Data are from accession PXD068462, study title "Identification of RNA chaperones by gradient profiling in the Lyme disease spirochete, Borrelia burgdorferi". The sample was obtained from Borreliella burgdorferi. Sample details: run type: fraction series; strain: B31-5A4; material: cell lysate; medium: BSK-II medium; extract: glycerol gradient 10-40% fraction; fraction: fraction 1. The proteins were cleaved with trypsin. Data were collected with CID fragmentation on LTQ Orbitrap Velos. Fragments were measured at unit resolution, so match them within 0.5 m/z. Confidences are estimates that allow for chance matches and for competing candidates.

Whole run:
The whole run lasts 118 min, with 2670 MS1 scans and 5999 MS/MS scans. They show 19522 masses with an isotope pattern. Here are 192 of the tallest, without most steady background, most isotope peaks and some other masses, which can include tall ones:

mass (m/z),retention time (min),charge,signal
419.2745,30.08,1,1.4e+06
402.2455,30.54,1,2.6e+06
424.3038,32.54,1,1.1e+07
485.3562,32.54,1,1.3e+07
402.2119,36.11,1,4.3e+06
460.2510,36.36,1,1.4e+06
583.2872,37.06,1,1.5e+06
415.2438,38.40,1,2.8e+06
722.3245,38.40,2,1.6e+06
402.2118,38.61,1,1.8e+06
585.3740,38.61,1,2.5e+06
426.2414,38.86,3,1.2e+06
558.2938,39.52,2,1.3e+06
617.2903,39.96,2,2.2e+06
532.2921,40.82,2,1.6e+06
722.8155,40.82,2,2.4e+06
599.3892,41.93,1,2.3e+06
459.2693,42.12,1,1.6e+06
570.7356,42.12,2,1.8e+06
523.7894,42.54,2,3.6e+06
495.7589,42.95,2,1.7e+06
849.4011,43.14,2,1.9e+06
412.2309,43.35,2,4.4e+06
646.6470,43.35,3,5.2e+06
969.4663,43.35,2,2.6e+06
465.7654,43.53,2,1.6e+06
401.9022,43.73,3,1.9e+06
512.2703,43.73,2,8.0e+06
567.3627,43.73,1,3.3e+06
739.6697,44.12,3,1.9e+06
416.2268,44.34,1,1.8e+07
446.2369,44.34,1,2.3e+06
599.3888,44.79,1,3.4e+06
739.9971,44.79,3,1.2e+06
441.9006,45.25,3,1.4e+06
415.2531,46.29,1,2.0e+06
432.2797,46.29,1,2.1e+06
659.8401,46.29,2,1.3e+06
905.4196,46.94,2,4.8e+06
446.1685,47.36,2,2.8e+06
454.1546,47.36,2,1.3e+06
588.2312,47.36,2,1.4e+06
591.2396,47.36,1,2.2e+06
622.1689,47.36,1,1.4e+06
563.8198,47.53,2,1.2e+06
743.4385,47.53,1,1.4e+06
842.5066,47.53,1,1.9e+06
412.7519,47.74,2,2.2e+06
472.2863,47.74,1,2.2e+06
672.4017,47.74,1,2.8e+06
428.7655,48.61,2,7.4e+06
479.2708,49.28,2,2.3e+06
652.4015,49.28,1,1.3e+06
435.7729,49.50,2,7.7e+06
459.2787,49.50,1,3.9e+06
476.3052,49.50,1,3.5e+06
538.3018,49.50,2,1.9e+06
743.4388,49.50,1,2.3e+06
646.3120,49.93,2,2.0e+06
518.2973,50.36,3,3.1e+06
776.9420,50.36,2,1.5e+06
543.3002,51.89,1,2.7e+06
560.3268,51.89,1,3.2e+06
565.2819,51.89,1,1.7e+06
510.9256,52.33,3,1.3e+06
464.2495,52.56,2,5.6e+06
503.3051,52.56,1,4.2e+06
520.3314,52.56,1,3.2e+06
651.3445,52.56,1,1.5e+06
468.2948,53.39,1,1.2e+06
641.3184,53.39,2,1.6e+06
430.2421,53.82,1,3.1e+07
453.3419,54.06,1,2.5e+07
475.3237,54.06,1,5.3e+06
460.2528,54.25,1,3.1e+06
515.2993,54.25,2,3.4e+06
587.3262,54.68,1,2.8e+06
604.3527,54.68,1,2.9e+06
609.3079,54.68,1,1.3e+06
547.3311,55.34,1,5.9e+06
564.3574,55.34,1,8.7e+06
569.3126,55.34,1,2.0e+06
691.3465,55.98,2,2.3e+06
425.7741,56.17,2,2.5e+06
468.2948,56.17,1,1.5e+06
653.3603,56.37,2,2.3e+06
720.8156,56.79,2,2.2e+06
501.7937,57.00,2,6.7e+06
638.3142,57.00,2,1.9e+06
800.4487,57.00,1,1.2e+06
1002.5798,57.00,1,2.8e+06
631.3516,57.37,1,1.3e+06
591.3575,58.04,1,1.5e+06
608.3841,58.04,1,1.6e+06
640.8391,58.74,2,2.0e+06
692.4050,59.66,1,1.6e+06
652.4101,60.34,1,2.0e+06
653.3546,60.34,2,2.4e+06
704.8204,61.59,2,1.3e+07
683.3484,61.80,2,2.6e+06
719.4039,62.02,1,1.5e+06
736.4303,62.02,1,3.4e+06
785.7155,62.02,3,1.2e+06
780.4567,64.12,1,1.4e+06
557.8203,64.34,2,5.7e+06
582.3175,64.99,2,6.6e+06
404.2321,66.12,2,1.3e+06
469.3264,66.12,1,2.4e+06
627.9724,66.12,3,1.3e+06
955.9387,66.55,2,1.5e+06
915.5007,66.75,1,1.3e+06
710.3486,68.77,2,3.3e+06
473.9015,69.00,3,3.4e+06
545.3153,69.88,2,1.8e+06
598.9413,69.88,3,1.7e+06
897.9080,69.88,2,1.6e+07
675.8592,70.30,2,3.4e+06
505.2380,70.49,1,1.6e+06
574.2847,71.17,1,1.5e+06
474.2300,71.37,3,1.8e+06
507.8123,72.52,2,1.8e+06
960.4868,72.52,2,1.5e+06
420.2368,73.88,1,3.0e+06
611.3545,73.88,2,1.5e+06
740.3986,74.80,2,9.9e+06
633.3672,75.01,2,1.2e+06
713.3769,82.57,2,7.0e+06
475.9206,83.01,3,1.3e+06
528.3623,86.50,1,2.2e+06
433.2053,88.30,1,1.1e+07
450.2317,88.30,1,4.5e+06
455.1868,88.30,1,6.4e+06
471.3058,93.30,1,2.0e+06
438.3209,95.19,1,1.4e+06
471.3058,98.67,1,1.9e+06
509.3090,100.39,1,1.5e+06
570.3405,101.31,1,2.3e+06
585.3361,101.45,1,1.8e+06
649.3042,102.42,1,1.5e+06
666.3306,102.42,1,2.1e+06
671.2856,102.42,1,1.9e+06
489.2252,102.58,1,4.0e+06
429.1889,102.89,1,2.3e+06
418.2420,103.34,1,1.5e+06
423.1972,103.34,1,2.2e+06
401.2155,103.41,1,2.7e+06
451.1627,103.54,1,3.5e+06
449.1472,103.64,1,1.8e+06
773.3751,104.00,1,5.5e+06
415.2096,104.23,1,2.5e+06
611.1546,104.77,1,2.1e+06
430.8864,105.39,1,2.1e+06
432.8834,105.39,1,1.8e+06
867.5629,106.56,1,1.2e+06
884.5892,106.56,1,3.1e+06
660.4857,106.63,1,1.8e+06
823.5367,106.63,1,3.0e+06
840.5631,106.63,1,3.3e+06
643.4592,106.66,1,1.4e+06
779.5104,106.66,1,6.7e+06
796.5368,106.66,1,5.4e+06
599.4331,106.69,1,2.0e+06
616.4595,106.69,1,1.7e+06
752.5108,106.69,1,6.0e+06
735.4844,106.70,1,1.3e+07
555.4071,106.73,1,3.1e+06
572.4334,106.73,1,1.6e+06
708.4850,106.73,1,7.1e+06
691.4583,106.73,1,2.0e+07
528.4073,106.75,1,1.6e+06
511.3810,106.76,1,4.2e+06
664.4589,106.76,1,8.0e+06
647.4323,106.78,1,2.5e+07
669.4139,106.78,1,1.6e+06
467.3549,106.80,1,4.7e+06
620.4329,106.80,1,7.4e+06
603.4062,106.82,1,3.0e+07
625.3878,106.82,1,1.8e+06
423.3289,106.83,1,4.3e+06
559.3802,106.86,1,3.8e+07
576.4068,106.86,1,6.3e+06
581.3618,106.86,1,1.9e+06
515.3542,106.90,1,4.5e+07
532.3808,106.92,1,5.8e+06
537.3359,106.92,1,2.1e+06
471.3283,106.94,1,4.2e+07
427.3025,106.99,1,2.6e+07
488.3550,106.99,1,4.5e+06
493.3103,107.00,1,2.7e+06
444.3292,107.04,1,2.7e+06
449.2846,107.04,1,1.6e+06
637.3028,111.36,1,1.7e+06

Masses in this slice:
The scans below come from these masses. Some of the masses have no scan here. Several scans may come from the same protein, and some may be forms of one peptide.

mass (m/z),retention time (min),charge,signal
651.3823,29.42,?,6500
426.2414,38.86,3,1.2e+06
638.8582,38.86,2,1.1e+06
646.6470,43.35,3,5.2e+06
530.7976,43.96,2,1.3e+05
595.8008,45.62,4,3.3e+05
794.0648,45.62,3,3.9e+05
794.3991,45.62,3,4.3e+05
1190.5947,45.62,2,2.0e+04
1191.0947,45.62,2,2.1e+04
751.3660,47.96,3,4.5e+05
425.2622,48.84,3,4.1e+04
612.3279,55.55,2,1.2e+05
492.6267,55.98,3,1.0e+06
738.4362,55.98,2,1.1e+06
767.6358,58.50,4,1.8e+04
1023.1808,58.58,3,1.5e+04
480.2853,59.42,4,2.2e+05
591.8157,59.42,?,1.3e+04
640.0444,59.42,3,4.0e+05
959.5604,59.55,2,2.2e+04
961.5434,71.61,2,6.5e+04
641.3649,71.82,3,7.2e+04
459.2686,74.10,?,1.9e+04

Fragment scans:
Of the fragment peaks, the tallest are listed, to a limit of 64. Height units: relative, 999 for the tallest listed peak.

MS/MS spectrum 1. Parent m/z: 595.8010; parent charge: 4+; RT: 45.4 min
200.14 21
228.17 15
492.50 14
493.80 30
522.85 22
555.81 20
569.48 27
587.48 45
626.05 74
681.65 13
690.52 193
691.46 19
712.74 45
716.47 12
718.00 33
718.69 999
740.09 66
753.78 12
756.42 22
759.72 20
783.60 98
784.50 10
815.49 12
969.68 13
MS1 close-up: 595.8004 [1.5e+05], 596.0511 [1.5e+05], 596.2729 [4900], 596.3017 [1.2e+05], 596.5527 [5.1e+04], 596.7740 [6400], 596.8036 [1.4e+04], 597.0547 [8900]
Likeliest peptide: NISKSGEVSVELNDTDSSAATKK [highly likely]
From: Outer surface protein A (ospA, P0CL66)
Annotation:
626.05,y12++
690.52,y13++
740.09,y14++
493.80,y14+++
783.60,y15++
522.85,y15+++
555.81,y16+++
718.69,y21+++
756.42,y22+++
228.17,b2
716.47,b7
815.49,b8
200.14,a2

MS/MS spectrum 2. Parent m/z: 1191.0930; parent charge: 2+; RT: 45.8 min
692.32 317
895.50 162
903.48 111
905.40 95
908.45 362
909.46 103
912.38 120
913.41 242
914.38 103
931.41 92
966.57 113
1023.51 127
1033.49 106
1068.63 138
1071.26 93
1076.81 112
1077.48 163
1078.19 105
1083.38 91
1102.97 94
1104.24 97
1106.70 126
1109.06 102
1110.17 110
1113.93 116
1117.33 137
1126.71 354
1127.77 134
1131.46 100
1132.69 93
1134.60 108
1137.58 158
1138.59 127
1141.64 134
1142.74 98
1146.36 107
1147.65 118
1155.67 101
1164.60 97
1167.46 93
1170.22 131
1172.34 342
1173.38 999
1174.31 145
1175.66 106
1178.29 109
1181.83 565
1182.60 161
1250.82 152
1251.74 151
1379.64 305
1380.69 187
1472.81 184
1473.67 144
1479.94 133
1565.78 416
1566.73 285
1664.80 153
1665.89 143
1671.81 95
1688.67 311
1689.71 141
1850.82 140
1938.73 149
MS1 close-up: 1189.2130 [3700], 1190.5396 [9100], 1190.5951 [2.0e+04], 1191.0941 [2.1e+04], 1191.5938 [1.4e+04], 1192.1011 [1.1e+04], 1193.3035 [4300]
Likeliest peptide: N(+0.98)ISKSGEVSVELNDTDSSAATKK [more likely than not]; NISKSGEVSVELNDTDSSAATKK selected as M+1 [less likely]
From: Outer surface protein A (ospA, P0CL66)
Annotation, assuming the first:
692.32,y7
908.45,y9
1023.51,y10
1137.58,y11
1379.64,y13
1565.78,y15
1664.80,y16
1850.82,y18
1033.49,y20++
903.48,b9
1131.46,b11
1671.81,b16-H2O
1181.83,precursor-H2O++
909.46,y9 isotope
1138.59,y11 isotope
1380.69,y13 isotope
1566.73,y15 isotope
1665.89,y16 isotope

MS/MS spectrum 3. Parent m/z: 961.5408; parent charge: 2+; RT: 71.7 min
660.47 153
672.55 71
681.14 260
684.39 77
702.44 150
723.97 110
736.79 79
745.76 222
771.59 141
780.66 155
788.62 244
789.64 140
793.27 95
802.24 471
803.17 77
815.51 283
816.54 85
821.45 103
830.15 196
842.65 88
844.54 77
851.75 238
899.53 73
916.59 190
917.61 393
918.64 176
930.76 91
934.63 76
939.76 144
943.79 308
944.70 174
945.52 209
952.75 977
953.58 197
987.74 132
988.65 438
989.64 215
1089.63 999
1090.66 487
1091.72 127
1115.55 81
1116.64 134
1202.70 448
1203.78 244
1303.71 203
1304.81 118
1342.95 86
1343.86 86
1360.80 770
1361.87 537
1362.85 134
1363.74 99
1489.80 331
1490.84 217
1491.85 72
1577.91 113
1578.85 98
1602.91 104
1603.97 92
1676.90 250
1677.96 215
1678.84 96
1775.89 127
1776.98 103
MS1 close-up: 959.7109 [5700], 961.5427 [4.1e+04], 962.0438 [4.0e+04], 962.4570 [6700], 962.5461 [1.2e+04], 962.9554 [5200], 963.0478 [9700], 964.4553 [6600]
Likeliest peptide: GYVLEGTLTAEKTTLVVK [almost certain]
From: Outer surface protein A (ospA, P0CL66)
Annotation:
660.47,y6
788.62,y7
917.61,y8
988.65,y9
1089.63,y10
1202.70,y11
1303.71,y12
1360.80,y13
681.14,y13++
1489.80,y14
1602.91,y15
802.24,y15++
851.75,y16++
934.63,b9
1577.91,b15
1676.90,b16
1775.89,b17
899.53,y8-H2O
702.44,b7-H2O
815.51,b8-H2O
1116.64,b11-H2O
952.75,precursor-H2O++
789.64,y7 isotope
816.54,b8-H2O isotope
918.64,y8 isotope
989.64,y9 isotope
1090.66,y10 isotope
1203.78,y11 isotope
1304.81,y12 isotope
1361.87,y13 isotope
1490.84,y14 isotope
1578.85,b15 isotope
1603.97,y15 isotope
1677.96,b16 isotope
1776.98,b17 isotope

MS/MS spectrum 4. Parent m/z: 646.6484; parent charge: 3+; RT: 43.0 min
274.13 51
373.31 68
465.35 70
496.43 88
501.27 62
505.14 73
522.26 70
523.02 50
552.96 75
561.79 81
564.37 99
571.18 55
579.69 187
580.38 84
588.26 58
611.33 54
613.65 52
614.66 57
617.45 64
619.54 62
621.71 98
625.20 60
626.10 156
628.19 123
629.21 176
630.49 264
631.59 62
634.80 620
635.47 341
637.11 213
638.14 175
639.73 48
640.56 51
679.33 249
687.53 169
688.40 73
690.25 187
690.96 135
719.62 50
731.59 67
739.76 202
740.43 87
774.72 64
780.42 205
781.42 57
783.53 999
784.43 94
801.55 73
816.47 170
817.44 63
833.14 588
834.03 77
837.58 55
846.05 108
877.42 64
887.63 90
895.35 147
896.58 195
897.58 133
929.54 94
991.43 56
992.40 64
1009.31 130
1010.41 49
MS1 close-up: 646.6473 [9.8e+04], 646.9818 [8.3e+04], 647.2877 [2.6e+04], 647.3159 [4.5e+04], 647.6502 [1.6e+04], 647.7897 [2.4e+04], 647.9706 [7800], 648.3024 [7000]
Likeliest peptide: KSGEVSVELNDTDSSAATK [almost certain]
From: Outer surface protein A (ospA, P0CL66)
Annotation:
564.37,y6
679.33,y7
780.42,y8
895.35,y9
561.79,y11++
719.62,y14++
833.14,y16++
501.27,b5
588.26,b6
816.47,b8
929.54,b9
465.35,b9++
522.26,b10++
579.69,b11++
630.49,b12++
731.59,b14++
846.05,b17++
373.31,y4-NH3
877.42,y9-H2O
496.43,y10-H2O++
887.63,b18-H2O++
896.58,b18++ or y18-H2O++
781.42,y8 isotope
817.44,b8 isotope

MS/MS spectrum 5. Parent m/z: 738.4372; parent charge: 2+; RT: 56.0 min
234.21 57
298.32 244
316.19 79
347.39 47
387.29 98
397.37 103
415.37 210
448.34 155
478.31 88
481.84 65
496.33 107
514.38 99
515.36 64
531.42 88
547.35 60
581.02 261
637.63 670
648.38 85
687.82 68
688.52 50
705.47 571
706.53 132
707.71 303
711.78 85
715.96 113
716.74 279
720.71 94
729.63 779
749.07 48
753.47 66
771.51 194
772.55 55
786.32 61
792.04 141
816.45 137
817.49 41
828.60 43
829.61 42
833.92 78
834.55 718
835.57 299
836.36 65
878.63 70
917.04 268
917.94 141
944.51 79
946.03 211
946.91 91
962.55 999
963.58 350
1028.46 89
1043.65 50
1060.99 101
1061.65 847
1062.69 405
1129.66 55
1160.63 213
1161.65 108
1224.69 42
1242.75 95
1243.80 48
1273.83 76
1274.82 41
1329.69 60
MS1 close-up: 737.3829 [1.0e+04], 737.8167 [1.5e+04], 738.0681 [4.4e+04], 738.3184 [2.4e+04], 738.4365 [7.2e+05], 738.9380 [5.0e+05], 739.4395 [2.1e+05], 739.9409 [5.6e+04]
Likeliest peptide: TTLVVKEGTVTLSK [almost certain]
From: Outer surface protein A (ospA, P0CL66)
Annotation:
234.21,y2
347.39,y3
448.34,y4
547.35,y5
648.38,y6
705.47,y7
834.55,y8
962.55,y9
481.84,y9++
1061.65,y10
531.42,y10++
1160.63,y11
581.02,y11++
1273.83,y12
637.63,y12++
316.19,b3
415.37,b4
514.38,b5
771.51,b7
828.60,b8
1129.66,b11
1242.75,b12
1329.69,b13
816.45,y8-H2O
944.51,y9-H2O
1043.65,y10-H2O
298.32,b3-H2O
397.37,b4-H2O
496.33,b5-H2O
753.47,b7-H2O
1224.69,b12-H2O
387.29,a4
729.63,precursor-H2O++
706.53,y7 isotope
772.55,b7 isotope
835.57,y8 isotope
963.58,y9 isotope
1062.69,y10 isotope
1161.65,y11 isotope
1243.80,b12 isotope
1274.82,y12 isotope

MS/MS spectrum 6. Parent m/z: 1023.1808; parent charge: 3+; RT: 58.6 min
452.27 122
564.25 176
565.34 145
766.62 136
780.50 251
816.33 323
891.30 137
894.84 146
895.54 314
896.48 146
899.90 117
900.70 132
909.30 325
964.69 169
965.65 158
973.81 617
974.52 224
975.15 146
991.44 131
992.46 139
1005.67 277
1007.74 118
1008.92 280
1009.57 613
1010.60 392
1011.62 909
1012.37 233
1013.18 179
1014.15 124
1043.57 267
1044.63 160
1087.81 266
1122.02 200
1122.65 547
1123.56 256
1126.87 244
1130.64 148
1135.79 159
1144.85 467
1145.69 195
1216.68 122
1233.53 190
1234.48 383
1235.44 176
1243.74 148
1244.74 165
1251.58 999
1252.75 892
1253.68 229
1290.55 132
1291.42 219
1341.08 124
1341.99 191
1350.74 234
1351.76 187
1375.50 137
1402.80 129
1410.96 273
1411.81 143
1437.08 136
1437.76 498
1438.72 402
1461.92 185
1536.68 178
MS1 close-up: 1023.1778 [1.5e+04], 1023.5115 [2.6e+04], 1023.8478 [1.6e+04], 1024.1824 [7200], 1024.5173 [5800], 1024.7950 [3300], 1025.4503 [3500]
Compared with scan 4, the neutral mass is about 1129.60 Da heavier. Recurring here: scan 4's y6, y8 and y9. Moved by the same mass, divided by the ion's charge: that scan's b11++ to 1144.85 (b22++ here), b17++ to 1410.96 (b28++ here), y11++ to 1126.87 (y22++ here).
Likeliest peptide: EGTVTLSKNISKSGEVSVELNDTDSSAATK [almost certain]
From: Outer surface protein A (ospA, P0CL66)
Annotation:
564.25,y6
780.50,y8
895.54,y9
1009.57,y10
1122.65,y11
1251.58,y12
1350.74,y13
1437.76,y14
1536.68,y15
1126.87,y22++
1234.48,y24++
894.84,y26+++
1043.57,b10
1130.64,b11
1402.80,b14
766.62,b15++
816.33,b16++
909.30,b18++
973.81,b19++
1144.85,b22++
1375.50,b27++
1410.96,b28++
964.69,b19-H2O++
1135.79,b22-H2O++
1243.74,b24-H2O++
896.48,y9 isotope
1010.60,y10 isotope
1044.63,b10 isotope
1123.56,y11 isotope
1351.76,y13 isotope
1438.72,y14 isotope

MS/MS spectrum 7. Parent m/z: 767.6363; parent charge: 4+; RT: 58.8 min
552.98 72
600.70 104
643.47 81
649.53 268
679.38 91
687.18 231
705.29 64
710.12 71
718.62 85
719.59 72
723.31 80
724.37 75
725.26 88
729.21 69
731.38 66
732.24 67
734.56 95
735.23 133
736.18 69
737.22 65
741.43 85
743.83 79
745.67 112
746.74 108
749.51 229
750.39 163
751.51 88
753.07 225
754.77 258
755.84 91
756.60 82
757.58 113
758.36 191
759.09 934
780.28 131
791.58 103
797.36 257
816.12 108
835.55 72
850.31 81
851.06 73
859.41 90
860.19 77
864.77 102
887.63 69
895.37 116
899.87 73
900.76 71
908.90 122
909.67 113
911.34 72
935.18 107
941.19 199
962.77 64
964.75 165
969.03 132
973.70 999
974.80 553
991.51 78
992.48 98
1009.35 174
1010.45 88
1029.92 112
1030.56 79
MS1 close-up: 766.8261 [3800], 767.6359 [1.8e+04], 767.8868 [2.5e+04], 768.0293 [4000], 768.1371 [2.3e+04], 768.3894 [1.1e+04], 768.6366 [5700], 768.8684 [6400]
The same neutral mass as scan 6, in a different charge state and at about the same time. Recurring here: that scan's b16++, b18++, b19++, y8, y9 and y10.
Likeliest peptide: EGTVTLSKNISKSGEVSVELNDTDSSAATK [highly likely]
From: Outer surface protein A (ospA, P0CL66)
Annotation:
679.38,y7
780.28,y8
895.37,y9
1009.35,y10
816.12,b16++
859.41,b17++
908.90,b18++
973.70,b19++
1029.92,b20++
1010.45,y10 isotope

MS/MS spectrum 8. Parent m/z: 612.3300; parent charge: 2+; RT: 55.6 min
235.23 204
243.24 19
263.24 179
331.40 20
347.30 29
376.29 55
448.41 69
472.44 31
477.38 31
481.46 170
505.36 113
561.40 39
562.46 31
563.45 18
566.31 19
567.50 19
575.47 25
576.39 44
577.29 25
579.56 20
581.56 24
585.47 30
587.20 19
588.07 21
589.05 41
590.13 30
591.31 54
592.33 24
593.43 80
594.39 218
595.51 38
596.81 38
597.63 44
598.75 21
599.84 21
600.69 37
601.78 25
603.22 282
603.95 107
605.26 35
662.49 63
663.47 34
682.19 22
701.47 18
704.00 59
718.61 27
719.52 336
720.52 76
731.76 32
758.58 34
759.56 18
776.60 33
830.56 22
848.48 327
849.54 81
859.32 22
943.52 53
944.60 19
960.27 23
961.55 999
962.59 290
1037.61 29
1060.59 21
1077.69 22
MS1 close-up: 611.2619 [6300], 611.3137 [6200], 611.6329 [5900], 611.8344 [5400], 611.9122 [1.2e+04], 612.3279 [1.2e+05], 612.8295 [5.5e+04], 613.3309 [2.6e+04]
Likeliest peptide: YVLEGTLTAEK [almost certain]
From: Outer surface protein A (ospA, P0CL66)
Annotation:
347.30,y3
448.41,y4
561.40,y5
662.49,y6
719.52,y7
848.48,y8
961.55,y9
481.46,y9++
263.24,b2
376.29,b3
505.36,b4
663.47,b6
776.60,b7
1077.69,b10
701.47,y7-H2O
830.56,y8-H2O
943.52,y9-H2O
758.58,b7-H2O
235.23,a2
477.38,a4
603.22,precursor-H2O++
720.52,y7 isotope
759.56,b7-H2O isotope
849.54,y8 isotope
962.59,y9 isotope

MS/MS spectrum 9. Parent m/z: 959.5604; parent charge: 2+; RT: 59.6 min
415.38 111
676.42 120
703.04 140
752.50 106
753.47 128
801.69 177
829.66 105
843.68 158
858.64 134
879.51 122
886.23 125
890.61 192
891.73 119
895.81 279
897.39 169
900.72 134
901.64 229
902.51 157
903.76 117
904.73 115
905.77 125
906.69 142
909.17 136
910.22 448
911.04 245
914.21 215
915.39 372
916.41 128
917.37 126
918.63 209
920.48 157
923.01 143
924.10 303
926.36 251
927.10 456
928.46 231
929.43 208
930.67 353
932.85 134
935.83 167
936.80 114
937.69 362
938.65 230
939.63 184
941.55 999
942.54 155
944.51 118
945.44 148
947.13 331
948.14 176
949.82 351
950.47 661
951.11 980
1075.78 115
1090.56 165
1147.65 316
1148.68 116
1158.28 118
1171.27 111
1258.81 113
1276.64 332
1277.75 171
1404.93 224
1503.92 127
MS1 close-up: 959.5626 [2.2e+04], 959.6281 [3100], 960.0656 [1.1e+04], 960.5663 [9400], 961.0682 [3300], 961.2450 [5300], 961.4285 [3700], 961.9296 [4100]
Relative to scan 5, the neutral mass is about 442.25 Da heavier. Recurring here: scan 5's b4. Moved by the same mass: that scan's y2 to 676.42 (y6 here), y4 to 890.61 (y8 here), y6 to 1090.56 (y10 here), y7 to 1147.65 (y11 here), y8 to 1276.64 (y12 here).
Likeliest peptide: TTLVVKEGTVTLSKNISK [almost certain]
From: Outer surface protein A (ospA, P0CL66)
Annotation:
676.42,y6
890.61,y8
1090.56,y10
1147.65,y11
1276.64,y12
1404.93,y13
703.04,y13++
1503.92,y14
752.50,y14++
858.64,y16++
909.17,y17++
415.38,b4
753.47,b7-H2O
950.47,precursor-H2O++
891.73,y8 isotope
1148.68,y11 isotope
1277.75,y12 isotope

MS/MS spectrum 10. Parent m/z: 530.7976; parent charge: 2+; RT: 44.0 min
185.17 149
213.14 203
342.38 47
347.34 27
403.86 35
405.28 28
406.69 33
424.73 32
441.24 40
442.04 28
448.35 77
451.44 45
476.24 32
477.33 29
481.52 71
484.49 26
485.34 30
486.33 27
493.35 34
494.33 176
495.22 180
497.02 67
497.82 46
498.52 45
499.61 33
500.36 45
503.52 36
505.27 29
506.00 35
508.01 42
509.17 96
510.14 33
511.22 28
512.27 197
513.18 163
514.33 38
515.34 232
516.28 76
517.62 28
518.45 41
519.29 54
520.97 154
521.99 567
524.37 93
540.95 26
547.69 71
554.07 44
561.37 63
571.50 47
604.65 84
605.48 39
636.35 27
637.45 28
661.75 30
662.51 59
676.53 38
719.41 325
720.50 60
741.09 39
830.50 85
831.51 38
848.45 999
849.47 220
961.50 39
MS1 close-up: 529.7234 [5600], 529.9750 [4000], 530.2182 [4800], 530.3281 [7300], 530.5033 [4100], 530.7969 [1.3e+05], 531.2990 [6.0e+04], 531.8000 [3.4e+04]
Relative to scan 8, this peptide measures about 163.06 Da lighter. Recurring here: that scan's y3, y4, y5, y7, y8 and y9. Shifted by that mass: that scan's b3 to 213.14 (b2 here), b6 to 500.36 (b5 here).
Likeliest peptide: VLEGTLTAEK [almost certain]
From: Outer surface protein A (ospA, P0CL66)
Annotation:
347.34,y3
448.35,y4
561.37,y5
719.41,y7
848.45,y8
424.73,y8++
961.50,y9
213.14,b2
500.36,b5
830.50,y8-H2O
185.17,a2
521.99,precursor-H2O++
720.50,y7 isotope
849.47,y8 isotope

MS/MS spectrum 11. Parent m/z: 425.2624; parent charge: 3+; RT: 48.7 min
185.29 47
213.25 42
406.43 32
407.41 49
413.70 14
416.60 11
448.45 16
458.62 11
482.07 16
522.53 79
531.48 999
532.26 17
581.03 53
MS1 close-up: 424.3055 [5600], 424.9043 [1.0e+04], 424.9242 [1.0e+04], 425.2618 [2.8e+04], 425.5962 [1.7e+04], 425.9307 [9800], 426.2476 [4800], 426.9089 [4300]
Compared with scan 5, this peptide measures about 202.09 Da lighter. Shared peaks include scan 5's y10++ and y11++. Moved by the same mass: that scan's b4 to 213.25 (b2 here).
Likeliest peptide: LVVKEGTVTLSK [highly likely]
From: Outer surface protein A (ospA, P0CL66)
Annotation:
531.48,y10++
581.03,y11++
213.25,b2
522.53,y10-H2O++
185.29,a2

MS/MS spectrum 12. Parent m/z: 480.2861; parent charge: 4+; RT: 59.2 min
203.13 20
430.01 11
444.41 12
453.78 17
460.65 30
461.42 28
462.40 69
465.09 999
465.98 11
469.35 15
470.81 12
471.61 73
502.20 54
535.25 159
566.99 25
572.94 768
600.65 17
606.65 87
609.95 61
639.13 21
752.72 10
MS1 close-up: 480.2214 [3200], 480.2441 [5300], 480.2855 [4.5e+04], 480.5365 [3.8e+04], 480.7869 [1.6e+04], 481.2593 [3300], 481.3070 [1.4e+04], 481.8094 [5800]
Likeliest peptide: TTLVVKEGTVTLSKNISK [highly likely]
From: Outer surface protein A (ospA, P0CL66)
Annotation:
639.13,y12++
502.20,y14+++
535.25,y15+++
572.94,y16+++
606.65,y17+++
465.09,b9++

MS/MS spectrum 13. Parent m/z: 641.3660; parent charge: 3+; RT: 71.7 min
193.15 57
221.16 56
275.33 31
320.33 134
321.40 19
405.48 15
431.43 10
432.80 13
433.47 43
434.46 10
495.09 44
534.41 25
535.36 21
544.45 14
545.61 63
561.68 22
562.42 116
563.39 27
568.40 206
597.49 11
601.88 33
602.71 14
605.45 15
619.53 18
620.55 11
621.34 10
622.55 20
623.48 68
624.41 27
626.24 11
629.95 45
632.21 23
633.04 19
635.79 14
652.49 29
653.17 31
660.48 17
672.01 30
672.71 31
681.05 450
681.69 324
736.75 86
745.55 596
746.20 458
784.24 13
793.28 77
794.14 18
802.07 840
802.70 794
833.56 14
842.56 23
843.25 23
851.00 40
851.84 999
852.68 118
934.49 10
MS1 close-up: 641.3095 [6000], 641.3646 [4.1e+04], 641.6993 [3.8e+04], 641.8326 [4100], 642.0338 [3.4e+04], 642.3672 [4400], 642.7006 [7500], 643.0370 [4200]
The same neutral mass as scan 3, at another charge and at about the same time. Recurring here: that scan's y13++, y15++ and y16++.
Likeliest peptide: GYVLEGTLTAEKTTLVVK [almost certain]
From: Outer surface protein A (ospA, P0CL66)
Annotation:
545.61,y10++
601.88,y11++
652.49,y12++
681.05,y13++
745.55,y14++
802.07,y15++
851.84,y16++
221.16,b2
320.33,b3
433.47,b4
562.42,b5
632.21,b12++
736.75,y14-H2O++
193.15,a2
534.41,a5
434.46,b4 isotope
563.39,b5 isotope

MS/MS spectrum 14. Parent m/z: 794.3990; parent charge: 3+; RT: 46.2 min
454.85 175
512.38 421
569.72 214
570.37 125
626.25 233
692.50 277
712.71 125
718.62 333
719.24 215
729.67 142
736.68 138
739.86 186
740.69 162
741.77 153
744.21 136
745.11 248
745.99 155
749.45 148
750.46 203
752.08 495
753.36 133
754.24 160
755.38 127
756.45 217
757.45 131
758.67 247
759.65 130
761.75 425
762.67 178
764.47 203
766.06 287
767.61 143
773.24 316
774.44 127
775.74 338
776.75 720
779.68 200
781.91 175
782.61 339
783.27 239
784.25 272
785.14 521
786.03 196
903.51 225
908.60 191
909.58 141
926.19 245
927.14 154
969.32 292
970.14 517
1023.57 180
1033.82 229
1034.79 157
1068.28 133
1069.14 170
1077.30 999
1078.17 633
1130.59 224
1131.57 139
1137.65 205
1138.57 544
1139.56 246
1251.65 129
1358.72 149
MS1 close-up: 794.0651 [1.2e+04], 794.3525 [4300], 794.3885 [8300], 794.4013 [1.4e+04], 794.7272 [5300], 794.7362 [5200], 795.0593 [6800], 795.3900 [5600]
Likeliest peptide: NISKSGEVSVELN(+0.98)DTDSSAATKK [more likely than not]; NISKSGEVSVELNDTDSSAATKK selected as M+1 [less likely]
From: Outer surface protein A (ospA, P0CL66)
Annotation, assuming the first:
692.50,y7
908.60,y9
1023.57,y10
1138.57,y11
569.72,y11++
1251.65,y12
626.25,y12++
784.25,y15++
970.14,y19++
1077.30,y21++
1130.59,b11
1358.72,b13
512.38,y10++ or b5-H2O
909.58,y9 isotope
1131.57,b11 isotope
1139.56,y11 isotope

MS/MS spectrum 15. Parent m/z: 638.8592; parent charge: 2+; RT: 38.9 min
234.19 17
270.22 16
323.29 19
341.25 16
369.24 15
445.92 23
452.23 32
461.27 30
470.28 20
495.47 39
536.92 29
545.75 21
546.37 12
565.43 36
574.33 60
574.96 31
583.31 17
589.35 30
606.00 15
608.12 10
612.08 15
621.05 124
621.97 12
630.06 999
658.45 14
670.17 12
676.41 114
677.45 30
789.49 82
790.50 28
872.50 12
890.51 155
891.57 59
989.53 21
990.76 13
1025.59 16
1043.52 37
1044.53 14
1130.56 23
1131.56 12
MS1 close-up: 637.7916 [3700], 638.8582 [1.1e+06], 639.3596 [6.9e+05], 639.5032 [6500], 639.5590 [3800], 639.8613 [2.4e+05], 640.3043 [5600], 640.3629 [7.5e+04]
Likeliest peptide: EGTVTLSKNISK [almost certain]
From: Outer surface protein A (ospA, P0CL66)
Annotation:
461.27,y4
589.35,y5
676.41,y6
789.49,y7
890.51,y8
445.92,y8++
989.53,y9
495.47,y9++
545.75,y10++
574.33,y11++
1043.52,b10
1130.56,b11
536.92,y10-H2O++
565.43,y11-H2O++
470.28,b5-H2O
583.31,b6-H2O
1025.59,b10-H2O
630.06,precursor-H2O++
677.45,y6 isotope
790.50,y7 isotope
891.57,y8 isotope
1044.53,b10 isotope
1131.56,b11 isotope

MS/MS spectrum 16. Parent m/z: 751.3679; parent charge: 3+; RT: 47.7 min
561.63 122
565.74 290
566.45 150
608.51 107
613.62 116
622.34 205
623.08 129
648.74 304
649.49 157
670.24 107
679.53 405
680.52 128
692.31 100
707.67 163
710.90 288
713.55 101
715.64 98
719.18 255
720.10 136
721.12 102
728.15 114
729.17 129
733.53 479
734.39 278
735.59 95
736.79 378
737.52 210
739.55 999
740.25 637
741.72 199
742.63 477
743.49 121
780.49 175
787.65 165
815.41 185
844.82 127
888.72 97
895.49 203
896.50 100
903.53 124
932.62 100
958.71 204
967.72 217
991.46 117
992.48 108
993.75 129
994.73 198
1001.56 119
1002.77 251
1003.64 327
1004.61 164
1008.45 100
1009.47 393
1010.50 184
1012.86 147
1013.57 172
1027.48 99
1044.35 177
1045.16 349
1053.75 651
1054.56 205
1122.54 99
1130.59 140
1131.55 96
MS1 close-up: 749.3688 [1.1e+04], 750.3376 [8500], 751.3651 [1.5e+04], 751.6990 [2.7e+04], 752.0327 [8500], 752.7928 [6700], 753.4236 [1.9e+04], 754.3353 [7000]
Compared with scan 4, the neutral mass is about 314.16 Da heavier. The peaks in common include that scan's y8 and y9. Moved by the same mass, divided by the ion's charge: that scan's b5 to 815.41 (b8 here), b8 to 1130.59 (b11 here), b9++ to 622.34 (b12++ here), b11++ to 736.79 (b14++ here), b12++ to 787.65 (b15++ here).
Likeliest peptide: NISKSGEVSVELNDTDSSAATK [almost certain]
From: Outer surface protein A (ospA, P0CL66)
Annotation:
780.49,y8
895.49,y9
1009.47,y10
1122.54,y11
815.41,b8
1001.56,b10
1130.59,b11
565.74,b11++
622.34,b12++
736.79,b14++
787.65,b15++
888.72,b17++
967.72,b19++
1053.75,b21++
679.53,b13++ or y7
896.50,y9 isotope
1010.50,y10 isotope
1131.55,b11 isotope

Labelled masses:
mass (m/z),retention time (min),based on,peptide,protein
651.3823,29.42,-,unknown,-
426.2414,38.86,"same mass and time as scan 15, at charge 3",EGTVTLSKNISK,ospA
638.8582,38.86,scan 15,EGTVTLSKNISK,ospA
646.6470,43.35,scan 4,KSGEVSVELNDTDSSAATK,ospA
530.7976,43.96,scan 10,VLEGTLTAEK,ospA
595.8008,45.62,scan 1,NISKSGEVSVELNDTDSSAATKK,ospA
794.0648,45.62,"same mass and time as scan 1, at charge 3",NISKSGEVSVELNDTDSSAATKK,ospA
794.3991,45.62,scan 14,NISKSGEVSVELN(+0.98)DTDSSAATKK (uncertain),ospA
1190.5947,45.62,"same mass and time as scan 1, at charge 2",NISKSGEVSVELNDTDSSAATKK,ospA
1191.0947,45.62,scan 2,N(+0.98)ISKSGEVSVELNDTDSSAATKK (uncertain),ospA
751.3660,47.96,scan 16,NISKSGEVSVELNDTDSSAATK,ospA
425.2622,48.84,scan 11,LVVKEGTVTLSK,ospA
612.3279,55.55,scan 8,YVLEGTLTAEK,ospA
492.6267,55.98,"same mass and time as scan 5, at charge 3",TTLVVKEGTVTLSK,ospA
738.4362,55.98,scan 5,TTLVVKEGTVTLSK,ospA
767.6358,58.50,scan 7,EGTVTLSKNISKSGEVSVELNDTDSSAATK,ospA
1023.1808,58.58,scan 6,EGTVTLSKNISKSGEVSVELNDTDSSAATK,ospA
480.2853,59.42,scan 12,TTLVVKEGTVTLSKNISK,ospA
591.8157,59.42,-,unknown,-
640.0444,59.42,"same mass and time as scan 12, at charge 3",TTLVVKEGTVTLSKNISK,ospA
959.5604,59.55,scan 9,TTLVVKEGTVTLSKNISK,ospA
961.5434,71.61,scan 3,GYVLEGTLTAEKTTLVVK,ospA
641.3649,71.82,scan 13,GYVLEGTLTAEKTTLVVK,ospA
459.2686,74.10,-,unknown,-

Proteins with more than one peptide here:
- Scans 1, 2, 3, 4, 5, 6, 7, 8, 9, 10, 11, 12, 13, 14, 15 and 16: 11 peptides of Outer surface protein A (ospA, P0CL66). These scans cover residues 164-212 of its 273 residues.